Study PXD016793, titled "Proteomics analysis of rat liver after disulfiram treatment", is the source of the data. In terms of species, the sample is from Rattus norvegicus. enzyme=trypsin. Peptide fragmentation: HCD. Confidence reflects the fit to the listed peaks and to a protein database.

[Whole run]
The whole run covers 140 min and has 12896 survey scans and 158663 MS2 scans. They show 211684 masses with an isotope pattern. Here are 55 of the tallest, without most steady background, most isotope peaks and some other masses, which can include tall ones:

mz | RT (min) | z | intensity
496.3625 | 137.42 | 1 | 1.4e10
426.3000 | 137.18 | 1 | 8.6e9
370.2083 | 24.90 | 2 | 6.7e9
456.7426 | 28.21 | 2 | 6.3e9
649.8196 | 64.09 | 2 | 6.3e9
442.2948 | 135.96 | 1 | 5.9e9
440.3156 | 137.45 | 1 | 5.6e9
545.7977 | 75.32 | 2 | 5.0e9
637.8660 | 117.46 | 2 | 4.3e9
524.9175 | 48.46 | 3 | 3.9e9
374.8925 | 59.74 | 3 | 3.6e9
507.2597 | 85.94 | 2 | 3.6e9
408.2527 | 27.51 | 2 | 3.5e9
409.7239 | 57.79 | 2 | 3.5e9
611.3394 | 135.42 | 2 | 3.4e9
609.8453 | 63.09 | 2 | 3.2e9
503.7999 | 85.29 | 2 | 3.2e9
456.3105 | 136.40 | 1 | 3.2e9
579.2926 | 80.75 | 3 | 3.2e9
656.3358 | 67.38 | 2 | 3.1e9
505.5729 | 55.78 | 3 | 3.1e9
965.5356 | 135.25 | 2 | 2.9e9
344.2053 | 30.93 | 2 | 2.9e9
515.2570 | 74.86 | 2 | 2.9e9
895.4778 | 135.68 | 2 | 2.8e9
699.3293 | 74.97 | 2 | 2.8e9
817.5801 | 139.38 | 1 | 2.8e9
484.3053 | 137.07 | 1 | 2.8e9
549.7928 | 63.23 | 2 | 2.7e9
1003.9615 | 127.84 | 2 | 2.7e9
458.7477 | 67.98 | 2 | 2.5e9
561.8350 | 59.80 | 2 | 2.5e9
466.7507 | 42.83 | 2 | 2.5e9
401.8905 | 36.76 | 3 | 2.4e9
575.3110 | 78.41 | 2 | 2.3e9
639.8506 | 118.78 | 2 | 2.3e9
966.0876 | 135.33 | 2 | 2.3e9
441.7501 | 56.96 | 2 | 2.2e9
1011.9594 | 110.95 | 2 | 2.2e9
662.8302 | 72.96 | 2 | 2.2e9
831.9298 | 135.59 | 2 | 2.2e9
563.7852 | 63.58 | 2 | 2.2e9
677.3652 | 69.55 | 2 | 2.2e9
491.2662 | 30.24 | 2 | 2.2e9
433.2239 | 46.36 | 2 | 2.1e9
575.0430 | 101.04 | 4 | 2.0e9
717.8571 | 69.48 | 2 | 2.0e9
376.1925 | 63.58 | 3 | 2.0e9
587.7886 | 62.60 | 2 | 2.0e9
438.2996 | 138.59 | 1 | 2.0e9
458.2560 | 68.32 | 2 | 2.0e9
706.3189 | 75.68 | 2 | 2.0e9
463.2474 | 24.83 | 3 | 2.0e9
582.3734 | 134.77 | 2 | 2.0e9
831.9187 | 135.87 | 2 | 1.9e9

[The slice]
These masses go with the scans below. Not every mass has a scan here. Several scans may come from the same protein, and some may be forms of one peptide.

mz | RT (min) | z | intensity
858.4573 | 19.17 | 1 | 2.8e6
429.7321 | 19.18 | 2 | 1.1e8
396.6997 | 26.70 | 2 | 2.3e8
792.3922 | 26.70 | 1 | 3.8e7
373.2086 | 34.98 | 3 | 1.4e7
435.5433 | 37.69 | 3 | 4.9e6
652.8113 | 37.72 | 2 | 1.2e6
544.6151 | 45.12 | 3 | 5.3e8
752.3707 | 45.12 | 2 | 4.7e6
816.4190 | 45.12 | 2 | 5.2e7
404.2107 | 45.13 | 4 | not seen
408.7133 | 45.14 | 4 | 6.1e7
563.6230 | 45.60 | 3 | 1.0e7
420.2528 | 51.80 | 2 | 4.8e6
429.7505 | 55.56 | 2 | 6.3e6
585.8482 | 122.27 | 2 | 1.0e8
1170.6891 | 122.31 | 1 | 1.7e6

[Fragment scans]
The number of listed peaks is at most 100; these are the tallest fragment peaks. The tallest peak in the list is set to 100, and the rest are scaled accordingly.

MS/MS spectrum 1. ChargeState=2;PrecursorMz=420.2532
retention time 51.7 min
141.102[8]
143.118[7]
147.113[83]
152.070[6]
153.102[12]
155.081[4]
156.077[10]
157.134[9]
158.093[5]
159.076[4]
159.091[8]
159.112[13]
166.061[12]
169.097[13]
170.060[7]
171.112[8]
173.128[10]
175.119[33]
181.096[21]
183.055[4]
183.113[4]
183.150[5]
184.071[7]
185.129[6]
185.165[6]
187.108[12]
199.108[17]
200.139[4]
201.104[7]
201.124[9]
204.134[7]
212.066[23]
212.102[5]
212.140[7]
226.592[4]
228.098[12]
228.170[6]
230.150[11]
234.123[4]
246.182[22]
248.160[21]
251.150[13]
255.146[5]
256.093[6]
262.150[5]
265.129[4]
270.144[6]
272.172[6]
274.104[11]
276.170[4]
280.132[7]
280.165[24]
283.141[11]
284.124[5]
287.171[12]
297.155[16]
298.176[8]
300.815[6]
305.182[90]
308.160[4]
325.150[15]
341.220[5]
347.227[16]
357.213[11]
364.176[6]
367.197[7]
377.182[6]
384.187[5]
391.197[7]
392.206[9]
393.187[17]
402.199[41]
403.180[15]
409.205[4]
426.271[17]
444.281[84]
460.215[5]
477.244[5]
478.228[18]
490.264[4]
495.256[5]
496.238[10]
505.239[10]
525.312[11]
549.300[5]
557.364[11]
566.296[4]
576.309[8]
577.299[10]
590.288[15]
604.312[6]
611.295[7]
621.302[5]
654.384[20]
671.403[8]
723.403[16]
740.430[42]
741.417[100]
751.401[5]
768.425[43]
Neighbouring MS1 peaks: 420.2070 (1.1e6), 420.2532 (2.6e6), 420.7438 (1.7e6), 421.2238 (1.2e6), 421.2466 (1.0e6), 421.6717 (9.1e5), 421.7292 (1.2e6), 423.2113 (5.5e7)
Labelled peaks:
a2 141.10
y1 147.11
b2 169.10
y2-H2O 228.17
y2 246.18
a3 255.15
b3-H2O 265.13
int. PTV-H2O 280.17
b3 283.14
int. S(-h2o)NL 297.16
int. PTV 298.18
y3 347.23
y4-H2O 426.27
y4 444.28
y5 557.36
b6-H2O 576.31
b6-NH3 577.30
y6-NH3 654.38
y6 671.40
y7-NH3 723.40
y7 740.43
Likeliest peptide: VS(-h2o)NLPTVK
How sure: 90%
Source protein: Glutathione S-transferase alpha-3 (Gsta3, P04904) (or a close relative)

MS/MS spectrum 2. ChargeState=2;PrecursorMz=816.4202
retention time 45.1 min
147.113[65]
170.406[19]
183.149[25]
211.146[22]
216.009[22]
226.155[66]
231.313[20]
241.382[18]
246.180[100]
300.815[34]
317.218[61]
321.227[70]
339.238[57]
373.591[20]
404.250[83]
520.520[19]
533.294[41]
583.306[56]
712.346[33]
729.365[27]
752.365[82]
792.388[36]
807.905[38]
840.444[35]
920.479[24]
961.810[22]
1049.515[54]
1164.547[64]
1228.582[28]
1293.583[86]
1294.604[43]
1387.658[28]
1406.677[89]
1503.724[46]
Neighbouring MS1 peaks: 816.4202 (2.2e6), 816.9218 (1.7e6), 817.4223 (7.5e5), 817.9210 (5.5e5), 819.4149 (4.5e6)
Labelled peaks:
y1 147.11
b2 226.16
y2 246.18
y3 317.22
b3-H2O 321.23
b3 339.24
y4 404.25
y5 533.29
b5 583.31
b6 712.35
y13^2 752.37
y7 792.39
precursor-NH3^2 807.91
b7 840.44
y8 920.48
y9 1049.52
y10 1164.55
b10 1228.58
y11 1293.58
y12 1406.68
y13 1503.72
Likeliest peptide: KPLEDEKC(cam)VESAVK
How sure: 99%
Source protein: Glutathione S-transferase alpha-3 (Gsta3, P04904)

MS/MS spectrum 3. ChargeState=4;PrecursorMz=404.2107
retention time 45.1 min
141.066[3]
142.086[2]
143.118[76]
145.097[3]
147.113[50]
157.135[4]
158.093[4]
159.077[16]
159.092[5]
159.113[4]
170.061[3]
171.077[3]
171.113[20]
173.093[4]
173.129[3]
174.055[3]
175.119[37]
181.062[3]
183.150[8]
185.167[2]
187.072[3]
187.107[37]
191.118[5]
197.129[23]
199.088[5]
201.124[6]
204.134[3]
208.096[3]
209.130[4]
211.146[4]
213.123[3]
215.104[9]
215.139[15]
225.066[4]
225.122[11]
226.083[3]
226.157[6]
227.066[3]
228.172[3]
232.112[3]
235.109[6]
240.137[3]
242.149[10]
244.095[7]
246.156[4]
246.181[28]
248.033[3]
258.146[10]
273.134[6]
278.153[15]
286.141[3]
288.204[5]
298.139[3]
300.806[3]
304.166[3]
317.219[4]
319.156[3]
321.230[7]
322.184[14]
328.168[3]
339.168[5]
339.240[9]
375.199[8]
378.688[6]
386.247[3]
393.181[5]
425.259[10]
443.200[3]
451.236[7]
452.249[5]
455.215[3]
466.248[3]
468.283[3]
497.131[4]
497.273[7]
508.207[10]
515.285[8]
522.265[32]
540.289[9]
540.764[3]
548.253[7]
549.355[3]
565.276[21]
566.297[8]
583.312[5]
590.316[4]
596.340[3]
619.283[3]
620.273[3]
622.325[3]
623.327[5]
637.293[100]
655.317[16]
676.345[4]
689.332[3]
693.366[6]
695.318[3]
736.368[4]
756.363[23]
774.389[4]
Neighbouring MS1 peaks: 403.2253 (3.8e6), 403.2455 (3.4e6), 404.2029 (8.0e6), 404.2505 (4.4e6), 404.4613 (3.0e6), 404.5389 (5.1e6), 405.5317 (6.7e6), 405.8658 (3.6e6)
Relative to scan 2, the neutral mass is about 18.01 Da lighter. The peaks in common include that scan's b2, b3, b5, y1, y2 and y3. Shifted by that mass: that scan's y4 to 386.25, y5 to 515.29, y7 to 774.39.
Labelled peaks:
y1 147.11
y3^2 159.11
b2-NH3 209.13
b2 226.16
y2-H2O 228.17
int. S(-h2o)AV 240.14
y2 246.18
y5^2 258.15
int. VES(-h2o) 298.14
y3 317.22
b3-H2O 321.23
b3 339.24
y7-H2O^2 378.69
y4 386.25
int. PLED 455.22
b4 468.28
y5-H2O 497.27
y5 515.29
b5 583.31
y6-H2O 596.34
b6-NH3 695.32
y7-H2O 756.36
y7 774.39
Likeliest peptide: KPLEDEKC(cam)VES(-h2o)AVK
How sure: 60%
Other candidates: KPLEDEKC(cam)VE(-h2o)SAVK (30%)
Source protein: Glutathione S-transferase alpha-3 (Gsta3, P04904)

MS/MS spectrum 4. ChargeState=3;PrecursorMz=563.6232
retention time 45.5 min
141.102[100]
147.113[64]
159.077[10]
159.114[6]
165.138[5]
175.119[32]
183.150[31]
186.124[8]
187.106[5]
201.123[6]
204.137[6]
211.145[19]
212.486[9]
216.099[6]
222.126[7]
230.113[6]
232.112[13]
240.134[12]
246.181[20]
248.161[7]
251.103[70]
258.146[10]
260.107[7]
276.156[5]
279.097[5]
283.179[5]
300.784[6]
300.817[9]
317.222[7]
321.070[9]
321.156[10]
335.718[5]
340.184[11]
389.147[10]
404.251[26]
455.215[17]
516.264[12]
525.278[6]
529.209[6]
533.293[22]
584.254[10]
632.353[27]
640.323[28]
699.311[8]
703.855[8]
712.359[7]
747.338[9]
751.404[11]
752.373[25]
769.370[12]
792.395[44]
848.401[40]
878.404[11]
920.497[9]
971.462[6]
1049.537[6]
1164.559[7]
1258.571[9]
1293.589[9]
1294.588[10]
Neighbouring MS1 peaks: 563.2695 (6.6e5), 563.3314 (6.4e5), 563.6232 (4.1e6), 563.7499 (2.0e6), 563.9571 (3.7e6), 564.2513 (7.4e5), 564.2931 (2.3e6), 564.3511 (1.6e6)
Relative to scan 2, this peptide measures about 57.02 Da heavier. Recurring here: that scan's y4, y5, y7, y8, y9, y10, y11 and y13^2. Moved by the same mass: scan 2's b2 to 283.18, b5 to 640.32, b6 to 769.37.
Labelled peaks:
y1 147.11
y3^2 159.11
y2 246.18
y5-H2O^2 258.15
b2 283.18
y3 317.22
int. C(cam)VE 389.15
y4 404.25
int. PLED 455.22
y5-NH3 516.26
y9^2 525.28
y5 533.29
int. PLEDE 584.25
y6 632.35
b5 640.32
y12^2 703.86
y13^2 752.37
b6 769.37
y7 792.40
y8 920.50
y9 1049.54
y10 1164.56
y11 1293.59
y11+i 1294.59
Likeliest peptide: K(cam)PLEDEKC(cam)VESAVK
How sure: 50%
Other candidates: (cam)-KPLEDEKC(cam)VESAVK (40%)
Source protein: Glutathione S-transferase alpha-3 (Gsta3, P04904)

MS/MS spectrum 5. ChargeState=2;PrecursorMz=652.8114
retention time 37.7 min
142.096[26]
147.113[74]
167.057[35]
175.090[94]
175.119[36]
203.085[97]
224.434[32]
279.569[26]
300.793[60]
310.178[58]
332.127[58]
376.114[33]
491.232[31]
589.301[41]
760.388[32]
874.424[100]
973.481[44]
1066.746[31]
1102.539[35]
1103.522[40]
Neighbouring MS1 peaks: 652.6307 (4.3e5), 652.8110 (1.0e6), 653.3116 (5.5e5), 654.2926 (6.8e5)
Labelled peaks:
y1 147.11
a2 175.09
b2 203.09
b3 332.13
y7 874.42
y9 1102.54
Likeliest peptide: AMEVDTEERPK
How sure: 90%
Source protein: Nucleolar protein 16 (Nop16, Q1RP77)

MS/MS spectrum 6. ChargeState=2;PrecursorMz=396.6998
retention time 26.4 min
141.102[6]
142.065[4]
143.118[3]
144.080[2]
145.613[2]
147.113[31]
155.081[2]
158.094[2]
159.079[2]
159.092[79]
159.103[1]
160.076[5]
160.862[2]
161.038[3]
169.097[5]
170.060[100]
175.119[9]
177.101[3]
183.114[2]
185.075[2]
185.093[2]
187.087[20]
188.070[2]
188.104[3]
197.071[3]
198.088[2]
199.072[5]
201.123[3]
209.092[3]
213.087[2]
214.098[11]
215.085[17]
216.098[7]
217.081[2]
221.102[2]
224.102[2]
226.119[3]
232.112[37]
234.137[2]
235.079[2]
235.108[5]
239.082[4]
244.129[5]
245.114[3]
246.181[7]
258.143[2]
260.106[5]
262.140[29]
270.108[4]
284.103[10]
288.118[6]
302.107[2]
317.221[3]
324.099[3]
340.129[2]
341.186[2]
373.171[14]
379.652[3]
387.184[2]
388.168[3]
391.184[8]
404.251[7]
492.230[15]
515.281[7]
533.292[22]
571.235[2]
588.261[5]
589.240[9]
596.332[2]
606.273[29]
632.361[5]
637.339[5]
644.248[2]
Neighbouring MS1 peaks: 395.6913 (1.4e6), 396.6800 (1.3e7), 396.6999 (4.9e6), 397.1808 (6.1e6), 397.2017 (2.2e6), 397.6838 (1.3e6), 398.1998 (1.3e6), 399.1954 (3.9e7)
Against scan 2, this peptide measures about 839.44 Da lighter. The peaks in common include scan 2's y1, y2, y3, y4 and y5.
Labelled peaks:
y1 147.11
a2 232.11
y2 246.18
y5-H2O^2 258.14
b2 260.11
int. ESA-H2O 270.11
int. ESA 288.12
y3 317.22
int. VESA 387.18
y4 404.25
y5-H2O 515.28
y5 533.29
y6 632.36
Likeliest peptide: C(cam)VESAVK
How sure: 99%
Source protein: Glutathione S-transferase alpha-3 (Gsta3, P04904)

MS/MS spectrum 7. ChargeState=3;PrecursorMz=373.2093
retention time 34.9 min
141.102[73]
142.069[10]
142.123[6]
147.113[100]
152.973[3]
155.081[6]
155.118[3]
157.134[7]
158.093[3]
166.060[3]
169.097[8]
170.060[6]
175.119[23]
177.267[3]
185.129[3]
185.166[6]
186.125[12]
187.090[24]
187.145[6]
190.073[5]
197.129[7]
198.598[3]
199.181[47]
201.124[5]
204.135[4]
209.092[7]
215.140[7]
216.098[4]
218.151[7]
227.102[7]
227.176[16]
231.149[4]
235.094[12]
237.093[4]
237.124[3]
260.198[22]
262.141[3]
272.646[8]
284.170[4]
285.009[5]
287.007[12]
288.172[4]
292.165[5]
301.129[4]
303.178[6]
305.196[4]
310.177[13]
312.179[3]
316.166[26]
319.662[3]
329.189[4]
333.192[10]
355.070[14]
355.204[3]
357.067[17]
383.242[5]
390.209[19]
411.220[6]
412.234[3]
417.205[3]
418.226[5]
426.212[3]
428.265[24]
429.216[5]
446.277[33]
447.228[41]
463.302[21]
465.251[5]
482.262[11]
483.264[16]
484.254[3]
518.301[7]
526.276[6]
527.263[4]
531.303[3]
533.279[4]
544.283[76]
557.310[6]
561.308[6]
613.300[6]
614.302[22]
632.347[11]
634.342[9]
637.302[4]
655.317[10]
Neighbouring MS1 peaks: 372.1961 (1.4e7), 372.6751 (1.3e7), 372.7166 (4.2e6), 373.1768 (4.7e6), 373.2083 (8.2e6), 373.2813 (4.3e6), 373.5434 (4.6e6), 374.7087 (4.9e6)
Labelled peaks:
y1-NH3 158.09
y1 175.12
y5^2 272.65
y2 303.18
a2 305.20
b2-NH3 316.17
b2 333.19
y3 390.21
b3-H2O 428.27
y4-H2O 429.22
b3 446.28
y4 447.23
y5-H2O 526.28
y5-NH3 527.26
y5 544.28
b4-NH3 557.31
y6-NH3 655.32
Likeliest peptide: K(cam)FLQPGSQR
How sure: 50%
Other candidates: (cam)-KFLQPGSQR (40%)
Source protein: Glutathione S-transferase alpha-3 (Gsta3, P04904) (or a close relative)

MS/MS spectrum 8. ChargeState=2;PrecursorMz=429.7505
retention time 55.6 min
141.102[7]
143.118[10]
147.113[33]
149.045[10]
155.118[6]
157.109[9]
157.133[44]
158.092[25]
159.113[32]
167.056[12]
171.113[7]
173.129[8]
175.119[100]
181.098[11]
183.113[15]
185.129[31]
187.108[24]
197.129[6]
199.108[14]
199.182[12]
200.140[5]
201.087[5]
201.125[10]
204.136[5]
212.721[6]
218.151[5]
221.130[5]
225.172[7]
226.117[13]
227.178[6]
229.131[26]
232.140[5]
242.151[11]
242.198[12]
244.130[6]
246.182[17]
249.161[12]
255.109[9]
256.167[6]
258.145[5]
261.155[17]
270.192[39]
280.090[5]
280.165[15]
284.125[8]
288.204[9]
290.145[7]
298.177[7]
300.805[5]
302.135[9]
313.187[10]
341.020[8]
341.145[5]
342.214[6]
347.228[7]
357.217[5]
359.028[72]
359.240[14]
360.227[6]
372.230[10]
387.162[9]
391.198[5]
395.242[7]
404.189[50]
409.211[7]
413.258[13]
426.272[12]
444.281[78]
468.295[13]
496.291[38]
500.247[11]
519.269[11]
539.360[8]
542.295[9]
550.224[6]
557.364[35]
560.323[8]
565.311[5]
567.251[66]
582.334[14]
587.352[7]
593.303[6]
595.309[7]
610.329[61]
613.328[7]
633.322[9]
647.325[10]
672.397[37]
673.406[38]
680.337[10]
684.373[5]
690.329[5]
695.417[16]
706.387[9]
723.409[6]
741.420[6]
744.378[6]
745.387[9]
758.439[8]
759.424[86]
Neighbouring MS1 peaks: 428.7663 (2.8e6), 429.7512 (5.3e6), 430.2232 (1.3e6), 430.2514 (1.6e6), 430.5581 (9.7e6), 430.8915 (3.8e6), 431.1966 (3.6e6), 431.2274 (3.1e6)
Relative to scan 1, the neutral mass is about 18.99 Da heavier. Recurring here: that scan's y1, y2, y3, y4 and y5. Moved by the same mass: that scan's b3 to 302.14, y7 to 759.42.
Labelled peaks:
y1 147.11
a2 159.11
b2 187.11
y2 246.18
int. PTV-H2O 280.17
b3-H2O 284.13
int. PTV 298.18
b3 302.14
y3 347.23
y4-H2O 426.27
y4 444.28
y5-H2O 539.36
y5 557.36
b6-H2O 595.31
y6 672.40
y7-H2O 741.42
y7 759.42
Likeliest peptide: VSN(deam)LPTVK
How sure: 99%
Source protein: Glutathione S-transferase alpha-3 (Gsta3, P04904) (or a close relative)

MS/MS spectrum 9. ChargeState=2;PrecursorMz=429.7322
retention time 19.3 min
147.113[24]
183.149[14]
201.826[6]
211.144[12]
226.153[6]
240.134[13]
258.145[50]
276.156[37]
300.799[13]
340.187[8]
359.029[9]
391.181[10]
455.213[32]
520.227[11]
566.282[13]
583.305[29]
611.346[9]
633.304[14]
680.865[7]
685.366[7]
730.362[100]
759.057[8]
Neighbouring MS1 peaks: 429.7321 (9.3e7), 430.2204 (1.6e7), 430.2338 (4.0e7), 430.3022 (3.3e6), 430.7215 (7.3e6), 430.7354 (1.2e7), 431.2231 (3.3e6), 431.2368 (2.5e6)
Compared with scan 2, the neutral mass is about 773.38 Da lighter. The peaks in common include scan 2's b2, b5 and y1. Moved by the same mass: scan 2's y12 to 633.30 (y5 here), y13 to 730.36 (y6 here).
Labelled peaks:
y1 147.11
int. PL-CO 183.15
int. PL 211.14
b2 226.15
y2-H2O 258.15
y2 276.16
int. PLE 340.19
y3 391.18
int. PLED 455.21
y4 520.23
b5-NH3 566.28
b5 583.31
y5 633.30
y6 730.36
Likeliest peptide: KPLEDEK
How sure: 99%
Source protein: Glutathione S-transferase alpha-3 (Gsta3, P04904)

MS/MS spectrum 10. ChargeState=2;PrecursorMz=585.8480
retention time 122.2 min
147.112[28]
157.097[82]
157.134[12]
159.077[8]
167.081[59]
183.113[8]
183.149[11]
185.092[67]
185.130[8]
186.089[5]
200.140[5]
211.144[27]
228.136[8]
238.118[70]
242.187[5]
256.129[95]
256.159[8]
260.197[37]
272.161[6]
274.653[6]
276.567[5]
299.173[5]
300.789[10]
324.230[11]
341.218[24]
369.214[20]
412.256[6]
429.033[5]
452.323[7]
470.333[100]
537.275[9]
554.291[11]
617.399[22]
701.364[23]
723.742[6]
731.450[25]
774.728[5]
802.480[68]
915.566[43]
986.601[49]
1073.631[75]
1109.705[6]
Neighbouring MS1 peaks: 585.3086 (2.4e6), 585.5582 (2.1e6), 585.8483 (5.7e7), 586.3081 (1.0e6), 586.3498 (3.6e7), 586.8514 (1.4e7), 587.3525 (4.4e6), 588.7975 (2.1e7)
Labelled peaks:
y1 147.11
a2 157.10
int. AL-CO 157.13
int. SA 159.08
b2-H2O 167.08
int. PL-CO 183.15
b2 185.09
int. AL 185.13
int. PL 211.14
a3 228.14
b3-H2O 238.12
y2-H2O 242.19
b3 256.13
y2 260.20
int. SAL 272.16
int. LAN 299.17
int. PLL 324.23
a4 341.22
b4 369.21
y4-H2O 452.32
y4 470.33
b6 554.29
y5 617.40
b7 701.36
y6 731.45
y7 802.48
y8 915.57
y9 986.60
y10 1073.63
Likeliest peptide: PSALANFPLLK
How sure: 99%
Source protein: Glutathione S-transferase alpha-3 (Gsta3, P04904)

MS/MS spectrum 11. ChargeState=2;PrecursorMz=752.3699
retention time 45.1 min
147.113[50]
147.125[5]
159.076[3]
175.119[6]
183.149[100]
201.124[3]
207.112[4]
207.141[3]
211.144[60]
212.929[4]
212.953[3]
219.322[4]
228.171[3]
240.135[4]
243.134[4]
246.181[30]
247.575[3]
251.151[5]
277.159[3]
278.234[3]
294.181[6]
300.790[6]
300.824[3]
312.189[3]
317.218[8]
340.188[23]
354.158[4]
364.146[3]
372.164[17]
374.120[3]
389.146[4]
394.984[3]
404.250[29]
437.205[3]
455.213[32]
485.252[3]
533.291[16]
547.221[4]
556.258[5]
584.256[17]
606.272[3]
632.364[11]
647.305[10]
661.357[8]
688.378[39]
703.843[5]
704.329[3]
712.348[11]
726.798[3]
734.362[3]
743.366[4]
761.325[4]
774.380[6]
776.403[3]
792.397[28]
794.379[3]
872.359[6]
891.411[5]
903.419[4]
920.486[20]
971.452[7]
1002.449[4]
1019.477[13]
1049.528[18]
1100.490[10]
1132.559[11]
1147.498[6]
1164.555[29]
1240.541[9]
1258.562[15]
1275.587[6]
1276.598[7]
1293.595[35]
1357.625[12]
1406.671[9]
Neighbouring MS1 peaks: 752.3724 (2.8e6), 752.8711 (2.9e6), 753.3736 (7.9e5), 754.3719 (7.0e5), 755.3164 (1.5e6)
Compared with scan 2, this peptide measures about 128.10 Da lighter. The peaks in common include that scan's y4, y5, y7, y8, y9, y10, y11 and y12. Shifted by that mass: that scan's b3 to 211.14 (b2 here), b5 to 455.21 (b4 here), b6 to 584.26 (b5 here), b7 to 712.35 (b6 here), b10 to 1100.49 (b9 here).
Labelled peaks:
y1 147.11
int. SA 159.08
a2 183.15
b2 211.14
y2-H2O 228.17
int. LE 243.13
y2 246.18
a3 312.19
y3 317.22
b3 340.19
int. EDE 374.12
int. C(cam)VE 389.15
y4 404.25
b4-H2O 437.21
b4 455.21
y5 533.29
a5 556.26
b5 584.26
y6 632.36
y11^2 647.31
y12^2 703.84
b6 712.35
precursor-H2O^2 743.37
y7-H2O 774.38
y7 792.40
y8 920.49
b8 971.45
y9 1049.53
b9 1100.49
y10 1164.56
b11-H2O 1240.54
b11 1258.56
y11-H2O 1275.59
y11-H2O+i 1276.60
y11 1293.60
b12 1357.63
y12 1406.67
Likeliest peptide: PLEDEKC(cam)VESAVK
How sure: 99%
Source protein: Glutathione S-transferase alpha-3 (Gsta3, P04904)

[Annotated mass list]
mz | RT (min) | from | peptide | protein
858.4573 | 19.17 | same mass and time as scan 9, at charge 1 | KPLEDEK | Gsta3
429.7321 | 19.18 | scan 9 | KPLEDEK | Gsta3
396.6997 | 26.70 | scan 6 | C(cam)VESAVK | Gsta3
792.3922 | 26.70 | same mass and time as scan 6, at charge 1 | C(cam)VESAVK | Gsta3
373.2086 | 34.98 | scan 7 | K(cam)FLQPGSQR (site uncertain) | Gsta3 (or a close relative)
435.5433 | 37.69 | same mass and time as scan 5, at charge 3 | AMEVDTEERPK | Nop16
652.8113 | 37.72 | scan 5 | AMEVDTEERPK | Nop16
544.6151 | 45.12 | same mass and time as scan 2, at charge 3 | KPLEDEKC(cam)VESAVK | Gsta3
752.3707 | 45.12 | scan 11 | PLEDEKC(cam)VESAVK | Gsta3
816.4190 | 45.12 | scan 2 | KPLEDEKC(cam)VESAVK | Gsta3
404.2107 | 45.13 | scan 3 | KPLEDEKC(cam)VES(-h2o)AVK (site uncertain) | Gsta3
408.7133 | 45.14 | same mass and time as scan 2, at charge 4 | KPLEDEKC(cam)VESAVK | Gsta3
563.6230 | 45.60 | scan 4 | K(cam)PLEDEKC(cam)VESAVK (site uncertain) | Gsta3
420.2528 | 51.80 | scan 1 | VS(-h2o)NLPTVK | Gsta3 (or a close relative)
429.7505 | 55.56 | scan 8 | VSN(deam)LPTVK | Gsta3 (or a close relative)
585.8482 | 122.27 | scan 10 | PSALANFPLLK | Gsta3
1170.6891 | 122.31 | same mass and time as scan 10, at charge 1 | PSALANFPLLK | Gsta3

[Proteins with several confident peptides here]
- Scans 1, 2, 3, 4, 6, 7, 8, 9, 10 and 11: 7 peptides of Glutathione S-transferase alpha-3 (Gsta3, P04904). These scans cover residues 172-182 and 188-218 of its 221 residues. 2 of the peptides could also come from a close relative.